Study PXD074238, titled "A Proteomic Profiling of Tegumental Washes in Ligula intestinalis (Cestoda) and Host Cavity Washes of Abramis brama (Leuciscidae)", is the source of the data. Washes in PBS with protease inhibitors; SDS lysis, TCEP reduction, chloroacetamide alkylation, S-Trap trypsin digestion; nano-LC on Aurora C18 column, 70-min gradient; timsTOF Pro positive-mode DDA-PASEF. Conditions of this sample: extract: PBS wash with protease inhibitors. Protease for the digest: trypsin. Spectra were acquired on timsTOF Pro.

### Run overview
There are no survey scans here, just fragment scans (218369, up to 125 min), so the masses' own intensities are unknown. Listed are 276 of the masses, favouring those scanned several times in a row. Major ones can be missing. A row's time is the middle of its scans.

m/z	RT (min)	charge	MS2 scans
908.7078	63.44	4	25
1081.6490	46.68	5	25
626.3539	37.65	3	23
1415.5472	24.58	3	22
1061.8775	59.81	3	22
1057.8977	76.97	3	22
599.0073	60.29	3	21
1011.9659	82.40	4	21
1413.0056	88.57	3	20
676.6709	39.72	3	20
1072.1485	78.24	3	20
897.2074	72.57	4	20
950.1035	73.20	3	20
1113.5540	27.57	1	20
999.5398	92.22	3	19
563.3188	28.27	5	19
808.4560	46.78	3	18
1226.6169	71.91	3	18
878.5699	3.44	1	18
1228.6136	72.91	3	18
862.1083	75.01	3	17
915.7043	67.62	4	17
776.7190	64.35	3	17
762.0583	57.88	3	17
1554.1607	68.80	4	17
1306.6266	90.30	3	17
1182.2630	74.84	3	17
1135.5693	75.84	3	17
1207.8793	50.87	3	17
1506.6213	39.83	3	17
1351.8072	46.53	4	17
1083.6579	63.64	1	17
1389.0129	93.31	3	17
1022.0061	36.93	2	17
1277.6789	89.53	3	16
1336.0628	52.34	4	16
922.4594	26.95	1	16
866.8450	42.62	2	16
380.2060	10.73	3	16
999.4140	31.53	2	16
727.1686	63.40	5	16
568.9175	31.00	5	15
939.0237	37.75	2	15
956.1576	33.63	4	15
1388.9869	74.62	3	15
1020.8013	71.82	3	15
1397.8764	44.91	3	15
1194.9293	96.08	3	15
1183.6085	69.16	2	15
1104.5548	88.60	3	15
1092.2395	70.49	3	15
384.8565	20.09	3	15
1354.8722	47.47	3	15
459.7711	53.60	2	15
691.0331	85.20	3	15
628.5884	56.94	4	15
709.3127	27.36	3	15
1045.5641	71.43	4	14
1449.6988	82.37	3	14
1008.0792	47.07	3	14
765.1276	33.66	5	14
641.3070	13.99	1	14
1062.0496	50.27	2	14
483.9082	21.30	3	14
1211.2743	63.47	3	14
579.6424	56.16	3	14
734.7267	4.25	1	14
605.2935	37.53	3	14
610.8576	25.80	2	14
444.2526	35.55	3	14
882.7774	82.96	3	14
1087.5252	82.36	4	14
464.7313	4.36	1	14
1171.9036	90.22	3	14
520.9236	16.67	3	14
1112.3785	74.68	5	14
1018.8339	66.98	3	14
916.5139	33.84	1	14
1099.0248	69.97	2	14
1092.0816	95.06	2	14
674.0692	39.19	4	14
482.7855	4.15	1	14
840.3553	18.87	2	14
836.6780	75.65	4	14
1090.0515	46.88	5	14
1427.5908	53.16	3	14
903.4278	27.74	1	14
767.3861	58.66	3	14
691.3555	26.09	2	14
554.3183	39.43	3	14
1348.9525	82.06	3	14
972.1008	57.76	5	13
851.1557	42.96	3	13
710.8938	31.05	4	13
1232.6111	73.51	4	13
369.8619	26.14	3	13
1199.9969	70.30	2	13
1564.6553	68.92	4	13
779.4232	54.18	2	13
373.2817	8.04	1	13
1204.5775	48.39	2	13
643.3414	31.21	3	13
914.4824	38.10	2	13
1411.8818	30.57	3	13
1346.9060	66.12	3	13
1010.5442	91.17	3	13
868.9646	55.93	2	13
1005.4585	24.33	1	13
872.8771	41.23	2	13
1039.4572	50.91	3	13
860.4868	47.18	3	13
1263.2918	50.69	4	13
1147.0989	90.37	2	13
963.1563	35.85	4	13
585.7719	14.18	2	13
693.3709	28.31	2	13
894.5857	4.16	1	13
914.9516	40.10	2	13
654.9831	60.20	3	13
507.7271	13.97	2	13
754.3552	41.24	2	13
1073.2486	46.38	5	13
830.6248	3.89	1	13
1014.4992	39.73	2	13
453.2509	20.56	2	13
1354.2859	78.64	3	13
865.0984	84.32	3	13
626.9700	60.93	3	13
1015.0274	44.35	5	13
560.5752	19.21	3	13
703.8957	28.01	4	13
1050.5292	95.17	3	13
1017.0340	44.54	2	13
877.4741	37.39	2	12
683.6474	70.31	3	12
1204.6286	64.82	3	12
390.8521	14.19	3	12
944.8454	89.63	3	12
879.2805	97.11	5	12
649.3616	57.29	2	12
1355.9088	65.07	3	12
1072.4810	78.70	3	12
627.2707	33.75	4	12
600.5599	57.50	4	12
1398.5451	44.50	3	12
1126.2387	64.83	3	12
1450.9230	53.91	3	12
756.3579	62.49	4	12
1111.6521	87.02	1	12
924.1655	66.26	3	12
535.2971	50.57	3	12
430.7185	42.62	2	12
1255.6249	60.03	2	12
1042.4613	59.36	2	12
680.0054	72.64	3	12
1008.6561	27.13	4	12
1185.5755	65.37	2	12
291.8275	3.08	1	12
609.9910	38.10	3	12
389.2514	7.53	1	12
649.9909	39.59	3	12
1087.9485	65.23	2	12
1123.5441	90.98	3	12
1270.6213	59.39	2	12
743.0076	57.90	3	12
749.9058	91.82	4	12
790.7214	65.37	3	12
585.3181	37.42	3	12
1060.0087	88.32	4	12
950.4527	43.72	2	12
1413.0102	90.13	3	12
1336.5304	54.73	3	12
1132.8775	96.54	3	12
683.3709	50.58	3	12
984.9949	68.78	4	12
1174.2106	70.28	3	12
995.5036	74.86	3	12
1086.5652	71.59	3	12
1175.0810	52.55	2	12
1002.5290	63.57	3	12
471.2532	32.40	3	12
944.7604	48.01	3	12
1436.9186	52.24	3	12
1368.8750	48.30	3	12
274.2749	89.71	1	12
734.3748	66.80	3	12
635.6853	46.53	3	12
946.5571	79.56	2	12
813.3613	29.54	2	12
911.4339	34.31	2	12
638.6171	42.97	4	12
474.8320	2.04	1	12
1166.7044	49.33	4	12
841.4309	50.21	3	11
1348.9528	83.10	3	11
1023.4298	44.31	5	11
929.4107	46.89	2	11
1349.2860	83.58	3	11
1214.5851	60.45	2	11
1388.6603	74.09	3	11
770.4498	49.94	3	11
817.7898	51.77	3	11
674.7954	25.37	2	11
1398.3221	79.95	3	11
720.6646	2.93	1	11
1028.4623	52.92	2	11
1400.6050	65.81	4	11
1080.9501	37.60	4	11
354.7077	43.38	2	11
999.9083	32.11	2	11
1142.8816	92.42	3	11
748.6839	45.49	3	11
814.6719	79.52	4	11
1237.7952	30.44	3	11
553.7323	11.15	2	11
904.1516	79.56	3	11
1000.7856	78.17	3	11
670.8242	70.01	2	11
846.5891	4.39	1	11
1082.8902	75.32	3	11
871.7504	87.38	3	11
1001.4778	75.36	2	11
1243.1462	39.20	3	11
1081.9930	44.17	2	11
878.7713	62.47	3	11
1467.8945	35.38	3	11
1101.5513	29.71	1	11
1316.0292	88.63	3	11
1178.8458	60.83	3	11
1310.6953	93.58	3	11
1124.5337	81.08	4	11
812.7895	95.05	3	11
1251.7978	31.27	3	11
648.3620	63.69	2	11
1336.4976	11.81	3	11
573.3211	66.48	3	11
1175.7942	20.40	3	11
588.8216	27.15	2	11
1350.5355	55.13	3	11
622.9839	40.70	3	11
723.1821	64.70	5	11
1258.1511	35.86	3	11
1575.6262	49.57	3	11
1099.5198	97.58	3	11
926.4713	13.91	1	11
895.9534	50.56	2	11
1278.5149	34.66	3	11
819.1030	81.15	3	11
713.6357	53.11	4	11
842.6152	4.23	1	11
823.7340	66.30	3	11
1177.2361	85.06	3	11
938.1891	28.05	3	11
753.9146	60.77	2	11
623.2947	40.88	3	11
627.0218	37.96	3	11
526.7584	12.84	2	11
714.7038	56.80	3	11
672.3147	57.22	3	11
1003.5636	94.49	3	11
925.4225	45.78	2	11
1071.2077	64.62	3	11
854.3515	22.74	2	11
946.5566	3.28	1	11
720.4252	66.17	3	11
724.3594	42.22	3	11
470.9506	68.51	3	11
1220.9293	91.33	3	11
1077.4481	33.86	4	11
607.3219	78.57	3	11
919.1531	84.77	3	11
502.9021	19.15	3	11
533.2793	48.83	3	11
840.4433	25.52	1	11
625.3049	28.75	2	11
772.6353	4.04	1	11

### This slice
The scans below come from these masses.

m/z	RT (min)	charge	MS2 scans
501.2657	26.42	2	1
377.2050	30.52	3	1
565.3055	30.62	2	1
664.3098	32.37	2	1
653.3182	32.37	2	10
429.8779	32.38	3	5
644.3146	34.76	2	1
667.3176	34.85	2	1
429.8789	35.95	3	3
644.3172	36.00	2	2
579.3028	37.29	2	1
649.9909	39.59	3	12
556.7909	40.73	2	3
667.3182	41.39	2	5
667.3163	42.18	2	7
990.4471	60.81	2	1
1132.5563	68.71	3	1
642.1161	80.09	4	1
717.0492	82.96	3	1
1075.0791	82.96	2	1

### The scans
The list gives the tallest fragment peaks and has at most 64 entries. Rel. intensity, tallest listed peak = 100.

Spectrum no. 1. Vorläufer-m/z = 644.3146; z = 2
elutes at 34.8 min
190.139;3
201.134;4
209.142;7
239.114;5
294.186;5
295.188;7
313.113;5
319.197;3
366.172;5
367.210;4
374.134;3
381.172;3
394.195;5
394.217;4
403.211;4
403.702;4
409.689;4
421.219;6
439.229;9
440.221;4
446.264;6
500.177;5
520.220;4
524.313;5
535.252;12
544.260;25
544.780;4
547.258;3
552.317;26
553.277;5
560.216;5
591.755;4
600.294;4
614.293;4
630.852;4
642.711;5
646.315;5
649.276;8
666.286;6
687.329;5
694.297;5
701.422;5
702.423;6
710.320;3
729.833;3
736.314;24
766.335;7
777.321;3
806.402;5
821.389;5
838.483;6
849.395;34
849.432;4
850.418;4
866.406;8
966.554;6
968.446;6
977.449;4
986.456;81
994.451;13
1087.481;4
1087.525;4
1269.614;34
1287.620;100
Ion assignments:
294.186: y2 +FK
736.314: y6
849.395: y7 +L
986.456: y8 +H
1087.525: y9 +T
544.260: y9(2+)
439.229: b4
552.317: b5 +L
994.451: b9
968.446: y8-H2O
535.252: y9-H2O(2+)
421.219: b4-H2O
1287.620: parent
Candidate peptides:
* SLTHLDD(-h2o)TEFK (confidence 30%)
* SLTHLD(-h2o)DTEFK (confidence 30%)
* SLTHLDDT(-h2o)EFK (confidence 20%)
* SLTHLDDTE(-h2o)FK (confidence 10%)
The doubt is over which residue is modified.

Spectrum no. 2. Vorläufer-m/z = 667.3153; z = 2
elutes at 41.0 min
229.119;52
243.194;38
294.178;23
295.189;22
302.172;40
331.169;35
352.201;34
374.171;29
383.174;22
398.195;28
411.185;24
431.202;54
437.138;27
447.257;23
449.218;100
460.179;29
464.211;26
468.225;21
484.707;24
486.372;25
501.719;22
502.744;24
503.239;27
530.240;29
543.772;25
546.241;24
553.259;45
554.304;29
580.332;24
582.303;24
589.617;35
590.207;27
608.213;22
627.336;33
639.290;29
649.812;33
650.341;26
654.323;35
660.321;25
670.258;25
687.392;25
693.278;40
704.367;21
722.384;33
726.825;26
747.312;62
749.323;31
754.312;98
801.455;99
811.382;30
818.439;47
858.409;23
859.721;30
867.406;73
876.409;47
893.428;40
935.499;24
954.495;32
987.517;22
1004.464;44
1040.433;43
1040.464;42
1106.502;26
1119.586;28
Ion assignments:
294.178: y2 +FK
639.290: y5 +DTE
754.312: y6 +D
867.406: y7 +L
1004.464: y8 +H
502.744: y8(2+)
553.259: y9(2+) +T
229.119: b2 +(fo)-SL
1040.464: b9
449.218: b4-H2O
302.172: a3
Candidate peptides:
* (fo)-SLTHLDDTEFK (confidence 65%)
* S(fo)LTHLDDTEFK (confidence 20%)
The doubt is over which residue is modified.

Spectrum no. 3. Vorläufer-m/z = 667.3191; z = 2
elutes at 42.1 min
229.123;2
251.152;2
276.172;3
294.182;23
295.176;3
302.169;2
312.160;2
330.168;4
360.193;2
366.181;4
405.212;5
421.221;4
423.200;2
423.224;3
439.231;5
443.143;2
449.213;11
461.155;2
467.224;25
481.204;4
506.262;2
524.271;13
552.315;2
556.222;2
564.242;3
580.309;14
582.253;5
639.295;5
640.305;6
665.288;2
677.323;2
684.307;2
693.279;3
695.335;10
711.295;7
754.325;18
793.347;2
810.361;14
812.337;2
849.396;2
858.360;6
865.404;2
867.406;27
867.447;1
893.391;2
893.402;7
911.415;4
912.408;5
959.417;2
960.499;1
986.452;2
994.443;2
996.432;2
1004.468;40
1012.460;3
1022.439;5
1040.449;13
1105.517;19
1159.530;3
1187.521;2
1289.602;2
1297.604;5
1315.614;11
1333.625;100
Ion assignments:
294.182: y2 +FK
423.224: y3 +E
524.271: y4 +T
639.295: y5 +D
754.325: y6 +D
867.406: y7 +L
1004.468: y8 +H
1105.517: y9 +T
330.168: b3 +(fo)-SLT
467.224: b4 +H
580.309: b5 +L
695.335: b6 +D
810.361: b7 +D
911.415: b8 +T
1040.449: b9 +E
1187.521: b10 +F
276.172: y2-H2O
405.212: y3-H2O
506.262: y4-H2O
849.396: y7-H2O
986.452: y8-H2O
449.213: b4-H2O
677.323: b6-H2O
893.402: b8-H2O
1022.439: b9-H2O
302.169: a3
439.231: a4
552.315: a5
1012.460: a9
1159.530: a10
1333.625: parent
251.152: internal HL
481.204: internal HLDD
Candidate peptides:
* (fo)-SLTHLDDTEFK (confidence 85%)

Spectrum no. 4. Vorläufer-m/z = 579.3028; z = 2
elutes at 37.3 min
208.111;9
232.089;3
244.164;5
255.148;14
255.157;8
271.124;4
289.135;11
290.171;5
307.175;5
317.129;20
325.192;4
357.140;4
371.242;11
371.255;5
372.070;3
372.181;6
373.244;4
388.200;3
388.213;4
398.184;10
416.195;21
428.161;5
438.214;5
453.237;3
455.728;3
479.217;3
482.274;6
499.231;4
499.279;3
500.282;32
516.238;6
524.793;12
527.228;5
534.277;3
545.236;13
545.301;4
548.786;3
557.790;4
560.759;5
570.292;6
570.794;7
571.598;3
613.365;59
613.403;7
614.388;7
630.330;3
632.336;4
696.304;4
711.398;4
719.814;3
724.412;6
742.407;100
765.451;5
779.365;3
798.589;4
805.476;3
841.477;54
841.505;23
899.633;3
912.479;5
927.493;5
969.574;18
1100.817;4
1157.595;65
Ion assignments:
371.242: y3 +VPR
500.282: y4 +E
613.365: y5 +I
742.407: y6 +E
841.477: y7 +V
969.574: y8 +K
317.129: b2 +(fo)-C(cam)K
416.195: b3 +V
545.236: b4 +E
255.148: y2-NH3
482.274: y4-H2O
398.184: b3-H2O
527.228: b4-H2O
289.135: a2
388.200: a3
570.292: parent-H2O(2+)
570.794: parent-NH3(2+)
1157.595: parent
Candidate peptides:
* (fo)-C(cam)KVEIEVPR (confidence 85%)

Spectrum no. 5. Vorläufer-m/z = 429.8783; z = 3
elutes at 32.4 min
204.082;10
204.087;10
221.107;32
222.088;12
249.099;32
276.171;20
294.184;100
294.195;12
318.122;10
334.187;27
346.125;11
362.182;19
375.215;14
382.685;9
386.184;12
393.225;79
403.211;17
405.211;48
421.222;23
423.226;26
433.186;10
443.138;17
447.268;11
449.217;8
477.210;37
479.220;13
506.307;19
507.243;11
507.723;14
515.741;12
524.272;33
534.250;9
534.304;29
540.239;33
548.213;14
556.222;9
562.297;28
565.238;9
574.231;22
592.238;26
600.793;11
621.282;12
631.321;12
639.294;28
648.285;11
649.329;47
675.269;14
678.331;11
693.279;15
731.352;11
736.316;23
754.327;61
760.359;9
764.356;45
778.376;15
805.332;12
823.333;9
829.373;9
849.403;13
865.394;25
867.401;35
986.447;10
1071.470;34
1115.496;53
Relative to scan 3, this peptide measures about 46.01 Da lighter. The peaks in common include scan 3's y2, y3, y4, y5, y6 and y7. Shifted by that mass: that scan's b4 to 421.222, b5 to 534.304, b6 to 649.329, b7 to 764.356, b8 to 865.394.
Ion assignments:
294.184: y2 +FK
423.226: y3 +E
524.272: y4 +T
639.294: y5 +D
754.327: y6 +D
867.401: y7 +L
600.793: y10(2+) +LT(-h2o)H
421.222: b4
534.304: b5 +L
649.329: b6 +D
764.356: b7 +D
382.685: b7(2+)
865.394: b8 +T
276.171: y2-H2O
405.211: y3-H2O
507.243: y4-NH3
621.282: y5-H2O
736.316: y6-H2O
849.403: y7-H2O
986.447: y8-H2O
403.211: b4-H2O
631.321: b6-H2O
393.225: a4
506.307: a5
334.187: internal LT(-h2o)H
346.125: internal DTE
449.217: internal T(-h2o)HLD
Candidate peptides:
* SLT(-h2o)HLDDTEFK (confidence 65%)
* S(-h2o)LTHLDDTEFK (confidence 15%)
The doubt is over which residue is modified.

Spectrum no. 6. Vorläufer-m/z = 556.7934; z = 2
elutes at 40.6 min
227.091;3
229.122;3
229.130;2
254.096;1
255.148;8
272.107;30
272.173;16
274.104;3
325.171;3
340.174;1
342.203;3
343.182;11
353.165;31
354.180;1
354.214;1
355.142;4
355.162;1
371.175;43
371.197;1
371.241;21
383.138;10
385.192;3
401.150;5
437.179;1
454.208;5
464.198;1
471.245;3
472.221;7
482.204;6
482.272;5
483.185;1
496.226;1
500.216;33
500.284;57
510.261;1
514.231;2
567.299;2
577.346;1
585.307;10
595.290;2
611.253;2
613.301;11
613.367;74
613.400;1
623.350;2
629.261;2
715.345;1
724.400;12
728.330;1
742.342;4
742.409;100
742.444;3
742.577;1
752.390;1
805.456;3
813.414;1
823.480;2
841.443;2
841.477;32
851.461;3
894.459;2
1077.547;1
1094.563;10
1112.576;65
Relative to scan 4, this peptide measures about 45.02 Da lighter. Recurring here: scan 4's y3, y4, y5, y6 and y7. Moved by the same mass: that scan's b2 to 272.107, b3 to 371.175, b4 to 500.216.
Ion assignments:
272.173: y2 +PR
371.241: y3 +V
500.284: y4 +E
613.367: y5 +I
742.409: y6 +E
841.477: y7 +V
272.107: b2 +C(pyrocam)K
371.175: b3 +V
500.216: b4 +E
613.301: b5 +I
742.342: b6 +E
255.148: y2-NH3
354.214: y3-NH3
482.272: y4-H2O
724.400: y6-H2O
254.096: b2-H2O
353.165: b3-H2O
482.204: b4-H2O
483.185: b4-NH3
595.290: b5-H2O
343.182: a3
472.221: a4
585.307: a5
1112.576: parent
342.203: internal VEI
471.245: internal VEIE
Candidate peptides:
* C(pyrocam)KVEIEVPR (confidence 75%)

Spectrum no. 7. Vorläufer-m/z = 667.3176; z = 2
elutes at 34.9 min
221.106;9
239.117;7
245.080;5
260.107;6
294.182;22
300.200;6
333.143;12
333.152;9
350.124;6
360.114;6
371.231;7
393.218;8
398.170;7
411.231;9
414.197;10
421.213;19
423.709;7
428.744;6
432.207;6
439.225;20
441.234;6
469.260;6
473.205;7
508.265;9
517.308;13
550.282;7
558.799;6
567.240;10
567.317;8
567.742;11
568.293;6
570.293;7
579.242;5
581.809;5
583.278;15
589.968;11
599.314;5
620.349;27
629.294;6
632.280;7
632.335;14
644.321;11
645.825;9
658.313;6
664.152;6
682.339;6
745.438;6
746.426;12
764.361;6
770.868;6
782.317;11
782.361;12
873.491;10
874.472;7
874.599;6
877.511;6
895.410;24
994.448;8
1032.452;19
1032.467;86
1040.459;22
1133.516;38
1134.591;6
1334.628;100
Ion assignments:
294.182: y2 +FK
782.317: y6
895.410: y7 +L
1032.467: y8 +H
1133.516: y9 +T
439.225: b4
782.361: b7 +LDD
1040.459: b9 +T(fo)E
421.213: b4-H2O
764.361: b7-H2O
658.313: parent-H2O(2+)
Candidate peptides:
* SLTHLDDT(fo)EFK (confidence 85%)

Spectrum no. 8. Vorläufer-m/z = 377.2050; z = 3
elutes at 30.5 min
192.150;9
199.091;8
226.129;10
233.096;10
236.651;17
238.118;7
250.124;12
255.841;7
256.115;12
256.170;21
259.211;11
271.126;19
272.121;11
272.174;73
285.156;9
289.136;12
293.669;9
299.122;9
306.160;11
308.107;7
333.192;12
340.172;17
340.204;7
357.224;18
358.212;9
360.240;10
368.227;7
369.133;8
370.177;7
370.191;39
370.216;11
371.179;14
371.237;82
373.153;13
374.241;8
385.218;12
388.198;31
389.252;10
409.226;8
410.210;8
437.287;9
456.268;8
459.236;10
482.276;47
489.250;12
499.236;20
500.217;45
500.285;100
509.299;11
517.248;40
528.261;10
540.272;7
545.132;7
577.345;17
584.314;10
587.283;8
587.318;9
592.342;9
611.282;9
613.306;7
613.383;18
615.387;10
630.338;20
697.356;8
Compared with scan 4, this peptide measures about 28.00 Da lighter. Shared peaks include that scan's y3 and y4. Shifted by that mass: that scan's b2 to 289.136, b3 to 388.198, b4 to 517.248.
Ion assignments:
272.174: y2 +PR
371.237: y3 +V
500.285: y4 +E
613.383: y5 +I
289.136: b2 +C(cam)K
388.198: b3 +V
517.248: b4 +E
630.338: b5 +I
482.276: y4-H2O
271.126: b2-H2O
370.191: b3-H2O
371.179: b3-NH3
499.236: b4-H2O
500.217: b4-NH3
250.124: b4-H2O(2+)
613.306: b5-NH3
489.250: a4
Candidate peptides:
* C(cam)KVEIEVPR (confidence 99%)

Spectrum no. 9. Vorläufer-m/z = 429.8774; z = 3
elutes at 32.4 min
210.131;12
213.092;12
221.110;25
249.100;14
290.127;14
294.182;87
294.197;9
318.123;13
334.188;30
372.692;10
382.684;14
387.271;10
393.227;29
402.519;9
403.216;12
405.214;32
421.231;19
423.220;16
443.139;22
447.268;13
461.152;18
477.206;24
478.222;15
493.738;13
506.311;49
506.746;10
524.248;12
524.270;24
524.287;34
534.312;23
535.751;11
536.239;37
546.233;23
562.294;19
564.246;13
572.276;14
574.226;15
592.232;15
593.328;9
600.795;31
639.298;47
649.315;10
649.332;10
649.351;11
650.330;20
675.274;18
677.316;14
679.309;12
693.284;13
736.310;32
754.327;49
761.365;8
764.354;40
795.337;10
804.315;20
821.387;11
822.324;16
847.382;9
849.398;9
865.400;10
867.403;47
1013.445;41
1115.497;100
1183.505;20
Relative to scan 3, the neutral mass is about 46.01 Da lighter. Shared peaks include scan 3's y2, y3, y4, y5, y6 and y7. Shifted by that mass: that scan's b6 to 649.332, b7 to 764.354, b8 to 865.400.
Ion assignments:
294.182: y2 +FK
423.220: y3 +E
524.270: y4 +T
639.298: y5 +D
754.327: y6 +D
867.403: y7 +L
600.795: y10(2+) +LT(-h2o)H
534.312: b5
649.332: b6 +D
764.354: b7 +D
382.684: b7(2+)
865.400: b8 +T
405.214: y3-H2O
736.310: y6-H2O
849.398: y7-H2O
493.738: y8-H2O(2+)
535.751: y9-NH3(2+)
403.216: b4-H2O
847.382: b8-H2O
506.311: a5
334.188: internal LT(-h2o)H
447.268: internal LT(-h2o)HL
461.152: internal DDTE
Candidate peptides:
* SLT(-h2o)HLDDTEFK (confidence 65%)
* S(-h2o)LTHLDDTEFK (confidence 10%)
The doubt is over which residue is modified.

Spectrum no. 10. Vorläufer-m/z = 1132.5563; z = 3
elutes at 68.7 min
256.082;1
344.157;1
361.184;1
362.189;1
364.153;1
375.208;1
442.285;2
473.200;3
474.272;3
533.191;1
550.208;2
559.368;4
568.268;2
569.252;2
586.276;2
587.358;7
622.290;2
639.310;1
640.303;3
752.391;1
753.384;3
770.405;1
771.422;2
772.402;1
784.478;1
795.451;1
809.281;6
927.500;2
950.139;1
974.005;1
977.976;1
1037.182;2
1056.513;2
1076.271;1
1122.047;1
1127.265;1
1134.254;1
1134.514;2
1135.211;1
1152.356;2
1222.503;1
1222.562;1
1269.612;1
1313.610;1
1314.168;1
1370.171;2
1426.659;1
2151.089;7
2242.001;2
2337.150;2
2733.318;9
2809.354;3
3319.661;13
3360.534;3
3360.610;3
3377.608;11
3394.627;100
Ion assignments: no ion series assigned
Candidate peptides: no confident match

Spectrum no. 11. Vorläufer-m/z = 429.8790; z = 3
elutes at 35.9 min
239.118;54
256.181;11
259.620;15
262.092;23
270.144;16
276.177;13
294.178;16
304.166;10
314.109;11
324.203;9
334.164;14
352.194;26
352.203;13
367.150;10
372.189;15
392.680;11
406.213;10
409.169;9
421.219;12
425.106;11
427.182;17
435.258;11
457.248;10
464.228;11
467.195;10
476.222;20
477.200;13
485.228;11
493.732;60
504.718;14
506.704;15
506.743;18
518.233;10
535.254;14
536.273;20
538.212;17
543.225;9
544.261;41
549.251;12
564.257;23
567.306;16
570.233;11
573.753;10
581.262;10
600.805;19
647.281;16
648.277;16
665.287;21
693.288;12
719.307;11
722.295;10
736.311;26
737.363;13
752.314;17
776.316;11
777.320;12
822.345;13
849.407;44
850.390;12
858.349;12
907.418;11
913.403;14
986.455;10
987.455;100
Ion assignments:
294.178: y2 +FK
736.311: y6
849.407: y7 +L
986.455: y8 +H
493.732: y8(2+)
544.261: y9(2+) +T
600.805: y10(2+) +L
485.228: y8-NH3(2+)
535.254: y9-H2O(2+)
421.219: b4-H2O
427.182: internal LD(-h2o)DT
Candidate peptides:
* SLTHLD(-h2o)DTEFK (confidence 30%)
* SLTHLDD(-h2o)TEFK (confidence 30%)
* SLTHLDDT(-h2o)EFK (confidence 20%)
* SLTHLDDTE(-h2o)FK (confidence 10%)
The doubt is over which residue is modified.

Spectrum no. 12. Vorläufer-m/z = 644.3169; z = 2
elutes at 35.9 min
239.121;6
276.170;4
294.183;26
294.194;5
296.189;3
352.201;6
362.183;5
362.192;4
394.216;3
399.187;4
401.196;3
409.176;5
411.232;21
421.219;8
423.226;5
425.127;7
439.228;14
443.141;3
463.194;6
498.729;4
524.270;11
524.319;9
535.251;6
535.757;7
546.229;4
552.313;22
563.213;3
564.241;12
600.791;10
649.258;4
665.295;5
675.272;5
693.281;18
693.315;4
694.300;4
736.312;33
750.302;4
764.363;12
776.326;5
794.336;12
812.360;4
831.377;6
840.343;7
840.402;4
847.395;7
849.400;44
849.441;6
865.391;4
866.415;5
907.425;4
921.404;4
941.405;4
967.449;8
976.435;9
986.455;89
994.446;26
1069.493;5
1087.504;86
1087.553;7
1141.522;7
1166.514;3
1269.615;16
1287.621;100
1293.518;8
Ion assignments:
294.183: y2 +FK
423.226: y3 +E
524.270: y4 +T
736.312: y6 +D(-h2o)D
849.400: y7 +L
986.455: y8 +H
1087.504: y9 +T
600.791: y10(2+) +L
439.228: b4
552.313: b5 +L
764.363: b7 +D(-h2o)D
865.391: b8 +T
994.446: b9 +E
1141.522: b10 +F
276.170: y2-H2O
831.377: y7-H2O
1069.493: y9-H2O
535.251: y9-H2O(2+)
421.219: b4-H2O
847.395: b8-H2O
976.435: b9-H2O
411.232: a4
524.319: a5
1287.621: parent
443.141: internal D(-h2o)DTE
463.194: internal HLD(-h2o)D
535.757: y9-H2O(2+) isotope
Candidate peptides:
* SLTHLD(-h2o)DTEFK (confidence 45%)
* SLTHLDD(-h2o)TEFK (confidence 45%)
The doubt is over which residue is modified.

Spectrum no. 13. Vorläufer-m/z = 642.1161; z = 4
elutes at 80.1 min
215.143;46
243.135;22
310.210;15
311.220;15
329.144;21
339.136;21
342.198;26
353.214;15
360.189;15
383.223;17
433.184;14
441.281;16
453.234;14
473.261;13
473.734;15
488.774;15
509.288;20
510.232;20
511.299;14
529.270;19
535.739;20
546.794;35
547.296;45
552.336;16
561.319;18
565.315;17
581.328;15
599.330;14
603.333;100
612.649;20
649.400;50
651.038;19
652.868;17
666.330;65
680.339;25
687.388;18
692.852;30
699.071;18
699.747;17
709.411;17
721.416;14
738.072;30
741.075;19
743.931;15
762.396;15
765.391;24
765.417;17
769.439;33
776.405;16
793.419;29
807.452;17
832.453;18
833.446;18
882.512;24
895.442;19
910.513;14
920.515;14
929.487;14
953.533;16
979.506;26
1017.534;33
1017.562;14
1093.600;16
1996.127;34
Ion assignments:
529.270: y5
666.330: y6 +H
765.391: y7 +V
979.506: y9 +DV
546.794: y10(2+) +L
603.333: y11(2+) +L
652.868: y12(2+) +V
709.411: y13(2+) +I
1996.127: y19
699.071: y20(3+) +V
243.135: b2 +EL
453.234: b4-H2O
1017.534: b10-H2O
215.143: a2
547.296: y10(2+) isotope
Candidate peptides:
* ELIDVAHSLGIIVLLDVVHSHASK (confidence 90%)

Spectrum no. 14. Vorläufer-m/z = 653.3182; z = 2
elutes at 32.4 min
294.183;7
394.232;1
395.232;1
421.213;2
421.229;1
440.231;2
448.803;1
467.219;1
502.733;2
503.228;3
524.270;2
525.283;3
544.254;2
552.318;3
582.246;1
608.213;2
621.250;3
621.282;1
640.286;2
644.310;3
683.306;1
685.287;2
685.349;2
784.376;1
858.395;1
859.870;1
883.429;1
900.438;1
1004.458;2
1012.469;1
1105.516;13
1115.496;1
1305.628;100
Relative to scan 7, this peptide measures about 28.00 Da lighter. The peaks in common include scan 7's y2. Shifted by that mass: scan 7's b9 to 1012.469, y8 to 1004.458, y9 to 1105.516.
Ion assignments:
294.183: y2 +FK
524.270: y4 +TE
1004.458: y8
502.733: y8(2+)
1105.516: y9 +T
552.318: b5
883.429: b8 +DDT
1012.469: b9 +E
621.282: y5-H2O
544.254: y9-H2O(2+)
421.213: b4-H2O
644.310: parent-H2O(2+)
1305.628: parent
Candidate peptides:
* SLTHLDDTEFK (confidence 99%)

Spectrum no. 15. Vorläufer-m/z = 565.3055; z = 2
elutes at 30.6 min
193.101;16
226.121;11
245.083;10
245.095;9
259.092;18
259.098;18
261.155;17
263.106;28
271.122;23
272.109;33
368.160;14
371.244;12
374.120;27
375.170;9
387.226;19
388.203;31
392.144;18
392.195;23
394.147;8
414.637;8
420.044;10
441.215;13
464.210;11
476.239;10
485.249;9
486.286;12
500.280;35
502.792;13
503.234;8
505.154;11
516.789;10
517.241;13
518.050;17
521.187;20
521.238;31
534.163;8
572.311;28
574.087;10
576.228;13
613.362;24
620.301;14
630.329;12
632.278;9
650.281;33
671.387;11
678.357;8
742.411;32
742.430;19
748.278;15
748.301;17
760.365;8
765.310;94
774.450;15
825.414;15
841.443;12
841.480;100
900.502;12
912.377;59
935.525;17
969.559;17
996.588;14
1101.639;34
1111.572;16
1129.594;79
Same neutral mass as scan 8, at another charge and at about the same time. Recurring here: scan 8's b3, b4, b5, y3 and y4.
Ion assignments:
371.244: y3 +VPR
500.280: y4 +E
613.362: y5 +I
742.411: y6 +E
841.480: y7 +V
969.559: y8 +K
388.203: b3 +C(cam)KV
517.241: b4 +E
630.329: b5 +I
271.122: b2-H2O
272.109: b2-NH3
Candidate peptides:
* C(cam)KVEIEVPR (confidence 99%)

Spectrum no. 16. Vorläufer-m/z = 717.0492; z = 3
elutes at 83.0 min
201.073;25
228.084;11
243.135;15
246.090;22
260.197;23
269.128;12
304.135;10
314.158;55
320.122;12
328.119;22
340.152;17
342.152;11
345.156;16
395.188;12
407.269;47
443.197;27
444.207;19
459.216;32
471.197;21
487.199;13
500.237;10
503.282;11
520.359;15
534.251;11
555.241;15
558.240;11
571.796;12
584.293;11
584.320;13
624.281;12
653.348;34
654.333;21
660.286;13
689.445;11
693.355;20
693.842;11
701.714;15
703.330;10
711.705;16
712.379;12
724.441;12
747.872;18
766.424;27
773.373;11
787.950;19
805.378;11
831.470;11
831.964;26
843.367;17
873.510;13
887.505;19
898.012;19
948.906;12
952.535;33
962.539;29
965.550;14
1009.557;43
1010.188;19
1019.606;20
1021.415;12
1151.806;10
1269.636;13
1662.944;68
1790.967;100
Ion assignments:
260.197: y2 +LK
407.269: y3 +F
520.359: y4 +I
1019.606: y8
787.950: y13(2+)
831.470: y14(2+) +S
1790.967: y15 +E
952.535: y16(2+) +L
1009.557: y17(2+) +N
246.090: b2 +MN
873.510: y7-H2O
228.084: b2-H2O
342.152: b3-NH3
471.197: b4-NH3
444.207: internal NLES
Candidate peptides:
* MNLESEIEALKEELIFLK (confidence 99%)

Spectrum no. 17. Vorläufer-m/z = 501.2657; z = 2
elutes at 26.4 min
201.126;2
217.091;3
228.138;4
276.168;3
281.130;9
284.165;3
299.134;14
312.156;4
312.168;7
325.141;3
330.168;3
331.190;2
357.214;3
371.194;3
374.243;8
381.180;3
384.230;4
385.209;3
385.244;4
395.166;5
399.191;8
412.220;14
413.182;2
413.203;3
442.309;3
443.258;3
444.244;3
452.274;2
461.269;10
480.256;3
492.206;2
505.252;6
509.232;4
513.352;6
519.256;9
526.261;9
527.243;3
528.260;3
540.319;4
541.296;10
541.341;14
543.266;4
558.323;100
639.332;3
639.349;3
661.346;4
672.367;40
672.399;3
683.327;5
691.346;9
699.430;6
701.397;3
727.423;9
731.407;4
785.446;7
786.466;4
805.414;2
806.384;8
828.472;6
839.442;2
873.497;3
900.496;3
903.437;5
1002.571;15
Ion assignments:
374.243: y3 +NLK
461.269: y4 +S
558.323: y5 +P
672.367: y6 +N
785.446: y7 +L
900.496: y8 +D
330.168: b3 +TDL
357.214: y3-NH3
443.258: y4-H2O
444.244: y4-NH3
540.319: y5-H2O
541.296: y5-NH3
384.230: y7-H2O(2+)
312.156: b3-H2O
299.134: internal NPS
412.220: internal LNPS
Candidate peptides:
* TDLNPSNLK (confidence 99%)

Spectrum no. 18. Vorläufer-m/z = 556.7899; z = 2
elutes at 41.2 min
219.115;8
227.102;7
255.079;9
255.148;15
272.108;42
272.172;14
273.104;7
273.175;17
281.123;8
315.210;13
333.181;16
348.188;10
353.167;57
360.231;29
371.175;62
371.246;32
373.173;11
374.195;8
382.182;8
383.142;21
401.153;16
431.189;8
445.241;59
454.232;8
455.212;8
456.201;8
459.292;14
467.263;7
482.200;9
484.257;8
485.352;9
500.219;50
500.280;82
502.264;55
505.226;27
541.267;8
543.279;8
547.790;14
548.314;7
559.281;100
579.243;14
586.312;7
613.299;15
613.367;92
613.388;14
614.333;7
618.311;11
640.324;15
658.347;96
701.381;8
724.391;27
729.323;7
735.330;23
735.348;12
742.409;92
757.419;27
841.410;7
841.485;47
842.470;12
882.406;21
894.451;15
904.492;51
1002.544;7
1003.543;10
Relative to scan 8, this peptide measures about 17.03 Da lighter. Shared peaks include scan 8's y2, y3 and y4. Moved by the same mass: that scan's b2 to 272.108, b3 to 371.175, b4 to 500.219, b5 to 613.299.
Ion assignments:
272.172: y2 +PR
371.246: y3 +V
500.280: y4 +E
613.367: y5 +I
742.409: y6 +E
841.485: y7 +V
272.108: b2 +C(pyrocam)K
371.175: b3 +V
500.219: b4 +E
613.299: b5 +I
841.410: b7 +EV
255.148: y2-NH3
724.391: y6-H2O
255.079: b2-NH3
353.167: b3-H2O
482.200: b4-H2O
547.790: parent-H2O(2+)
Candidate peptides:
* C(pyrocam)KVEIEVPR (confidence 75%)

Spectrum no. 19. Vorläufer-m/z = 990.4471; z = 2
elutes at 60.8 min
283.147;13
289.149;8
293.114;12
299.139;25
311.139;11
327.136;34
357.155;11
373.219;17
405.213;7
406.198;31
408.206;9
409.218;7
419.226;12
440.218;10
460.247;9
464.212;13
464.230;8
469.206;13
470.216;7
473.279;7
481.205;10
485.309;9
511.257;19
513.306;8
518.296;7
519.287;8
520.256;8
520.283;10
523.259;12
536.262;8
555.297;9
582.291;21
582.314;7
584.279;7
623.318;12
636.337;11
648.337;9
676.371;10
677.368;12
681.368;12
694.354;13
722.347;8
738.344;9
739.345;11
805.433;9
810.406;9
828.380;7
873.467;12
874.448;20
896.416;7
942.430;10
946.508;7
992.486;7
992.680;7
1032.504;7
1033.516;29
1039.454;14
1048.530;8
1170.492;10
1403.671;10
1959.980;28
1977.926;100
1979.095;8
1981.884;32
Ion assignments:
373.219: y3 +PTR
460.247: y4 +S
623.318: y5 +Y
738.344: y6 +D
1039.454: y8 +DW
1170.492: y9 +M
327.136: b2 +YY
440.218: b3 +I
511.257: b4 +A
582.291: b5 +A
681.368: b6 +V
810.406: b7 +E
299.139: a2
Candidate peptides:
* YYIAAVEMDWDYSPTR (confidence 99%)

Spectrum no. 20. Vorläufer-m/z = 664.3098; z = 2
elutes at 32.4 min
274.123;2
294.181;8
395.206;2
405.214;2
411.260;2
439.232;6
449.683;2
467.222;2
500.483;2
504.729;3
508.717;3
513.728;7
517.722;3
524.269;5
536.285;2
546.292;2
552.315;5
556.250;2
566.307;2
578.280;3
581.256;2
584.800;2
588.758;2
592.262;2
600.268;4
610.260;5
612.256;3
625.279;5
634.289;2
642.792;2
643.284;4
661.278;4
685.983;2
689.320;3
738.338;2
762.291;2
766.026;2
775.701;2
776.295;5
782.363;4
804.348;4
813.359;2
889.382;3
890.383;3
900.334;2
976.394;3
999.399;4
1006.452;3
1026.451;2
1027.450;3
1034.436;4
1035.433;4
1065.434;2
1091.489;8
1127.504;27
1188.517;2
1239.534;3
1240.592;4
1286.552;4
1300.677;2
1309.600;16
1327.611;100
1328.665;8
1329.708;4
Relative to scan 14, the neutral mass is about 21.98 Da heavier. Shared peaks include that scan's b5, y2 and y4. Shifted by that mass, divided by the ion's charge: scan 14's b9 to 1034.436, y8 to 1026.451, y8(2+) to 513.728, y9 to 1127.504.
Ion assignments:
294.181: y2 +FK
524.269: y4 +TE
661.278: y5 +D(na)
776.295: y6 +D
889.382: y7 +L
1026.451: y8 +H
513.728: y8(2+)
1127.504: y9 +T
1240.592: y10 +L
439.232: b4
552.315: b5 +L
804.348: b7 +DD(na)
1034.436: b9 +TE
517.722: b9(2+)
405.214: y3-H2O
504.729: y8-H2O(2+)
508.717: b9-H2O(2+)
1327.611: parent
467.222: internal THLD
890.383: y7 isotope
1027.450: y8 isotope
1035.433: b9 isotope
Candidate peptides:
* SLTHLDDTEFK and a sodium ion in place of a proton (+21.982 Da), position not fixed by the fragments (confidence 90%)

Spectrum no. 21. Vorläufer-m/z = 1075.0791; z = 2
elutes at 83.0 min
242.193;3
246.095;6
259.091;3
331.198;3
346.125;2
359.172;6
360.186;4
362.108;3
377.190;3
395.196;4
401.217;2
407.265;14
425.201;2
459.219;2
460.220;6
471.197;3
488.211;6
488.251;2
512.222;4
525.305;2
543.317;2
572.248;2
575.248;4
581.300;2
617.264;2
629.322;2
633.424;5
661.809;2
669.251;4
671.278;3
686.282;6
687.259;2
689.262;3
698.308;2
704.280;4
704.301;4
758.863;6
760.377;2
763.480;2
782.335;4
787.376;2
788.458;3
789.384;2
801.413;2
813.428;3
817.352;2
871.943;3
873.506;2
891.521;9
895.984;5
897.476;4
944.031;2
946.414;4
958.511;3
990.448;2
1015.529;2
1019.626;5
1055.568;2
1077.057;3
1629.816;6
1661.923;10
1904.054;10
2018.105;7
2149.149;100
Same neutral mass as scan 16, at another charge and at about the same time. Recurring here: that scan's b2, y3 and y8.
Ion assignments:
407.265: y3 +FLK
633.424: y5 +LI
891.521: y7 +EE
1019.626: y8 +K
1661.923: y14
895.984: y15(2+) +E
1904.054: y16 +L
2018.105: y17 +N
246.095: b2 +MN
359.172: b3 +L
488.211: b4 +E
575.248: b5 +S
704.301: b6 +E
946.414: b8 +IE
758.863: b13(2+)
1629.816: b14 +L
871.943: b15(2+) +I
873.506: y7-H2O
944.031: y16-NH3(2+)
471.197: b4-NH3
686.282: b6-H2O
687.259: b6-NH3
460.220: a4
2149.149: parent
346.125: internal ESE
Candidate peptides:
* MNLESEIEALKEELIFLK (confidence 99%)

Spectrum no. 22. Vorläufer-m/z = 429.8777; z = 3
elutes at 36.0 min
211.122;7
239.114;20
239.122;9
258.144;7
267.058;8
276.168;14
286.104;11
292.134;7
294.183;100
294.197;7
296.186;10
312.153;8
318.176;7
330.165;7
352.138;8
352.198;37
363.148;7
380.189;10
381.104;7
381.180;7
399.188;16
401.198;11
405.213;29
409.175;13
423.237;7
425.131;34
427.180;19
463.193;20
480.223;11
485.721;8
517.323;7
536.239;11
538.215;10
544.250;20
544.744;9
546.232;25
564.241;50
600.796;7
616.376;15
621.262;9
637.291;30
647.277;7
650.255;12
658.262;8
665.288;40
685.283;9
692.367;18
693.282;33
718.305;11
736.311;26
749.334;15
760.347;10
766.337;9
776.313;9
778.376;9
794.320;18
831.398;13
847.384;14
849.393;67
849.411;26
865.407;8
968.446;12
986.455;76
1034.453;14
Ion assignments:
294.183: y2 +FK
736.311: y6
849.393: y7 +L
986.455: y8 +H
544.250: y9(2+) +T
600.796: y10(2+) +L
865.407: b8
276.168: y2-H2O
405.213: y3-H2O
718.305: y6-H2O
968.446: y8-H2O
847.384: b8-H2O
352.198: internal LTH
427.180: internal LD(-h2o)DT
463.193: internal HLD(-h2o)D
Candidate peptides:
* SLTHLD(-h2o)DTEFK (confidence 30%)
* SLTHLDD(-h2o)TEFK (confidence 30%)
* SLTHLDDT(-h2o)EFK (confidence 20%)
* SLTHLDDTE(-h2o)FK (confidence 10%)
The doubt is over which residue is modified.

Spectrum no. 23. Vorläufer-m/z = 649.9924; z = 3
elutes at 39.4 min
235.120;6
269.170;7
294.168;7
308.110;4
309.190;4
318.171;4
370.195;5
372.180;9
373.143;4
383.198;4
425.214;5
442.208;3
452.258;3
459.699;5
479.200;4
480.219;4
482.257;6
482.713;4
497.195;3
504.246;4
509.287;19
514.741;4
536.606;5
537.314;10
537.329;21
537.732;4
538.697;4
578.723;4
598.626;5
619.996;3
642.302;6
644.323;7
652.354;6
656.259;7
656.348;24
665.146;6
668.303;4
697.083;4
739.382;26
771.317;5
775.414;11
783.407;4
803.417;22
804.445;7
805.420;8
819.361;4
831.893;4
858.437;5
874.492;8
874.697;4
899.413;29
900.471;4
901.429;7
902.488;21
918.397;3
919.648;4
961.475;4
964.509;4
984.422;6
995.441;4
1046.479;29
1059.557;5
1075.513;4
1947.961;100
Ion assignments:
537.329: y4
269.170: y4(2+)
652.354: y5 +D
739.382: y6 +S
370.195: y6(2+)
899.413: y7 +C(cam)
1046.479: y8 +F
509.287: b5
656.348: b6 +F
803.417: b7 +F
902.488: b8 +V
901.429: b15(2+)
318.171: y5-NH3(2+)
514.741: y8-H2O(2+)
874.492: a8
644.323: parent-NH3(3+)
1947.961: parent
294.168: internal HR
Candidate peptides:
* RPPSAFFVFC(cam)SDHRPK (confidence 99%)

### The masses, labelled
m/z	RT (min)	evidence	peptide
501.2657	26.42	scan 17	TDLNPSNLK
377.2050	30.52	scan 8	C(cam)KVEIEVPR
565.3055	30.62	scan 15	C(cam)KVEIEVPR
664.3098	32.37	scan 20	SLTHLDDTEFK plus a sodium ion in place of a proton (+21.982 Da), site not determined
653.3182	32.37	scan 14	SLTHLDDTEFK
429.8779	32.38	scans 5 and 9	SLT(-h2o)HLDDTEFK (site uncertain)
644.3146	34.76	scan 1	SLTHLDD(-h2o)TEFK (site uncertain)
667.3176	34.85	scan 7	SLTHLDDT(fo)EFK
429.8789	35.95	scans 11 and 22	SLTHLD(-h2o)DTEFK (site uncertain)
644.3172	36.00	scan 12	SLTHLD(-h2o)DTEFK (site uncertain)
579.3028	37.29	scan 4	(fo)-C(cam)KVEIEVPR
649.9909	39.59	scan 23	RPPSAFFVFC(cam)SDHRPK
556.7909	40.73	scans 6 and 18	C(pyrocam)KVEIEVPR (uncertain)
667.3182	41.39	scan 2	(fo)-SLTHLDDTEFK (site uncertain)
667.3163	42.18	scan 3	(fo)-SLTHLDDTEFK
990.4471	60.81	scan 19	YYIAAVEMDWDYSPTR
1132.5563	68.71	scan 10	unassigned
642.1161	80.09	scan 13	ELIDVAHSLGIIVLLDVVHSHASK
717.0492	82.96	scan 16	MNLESEIEALKEELIFLK
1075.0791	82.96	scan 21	MNLESEIEALKEELIFLK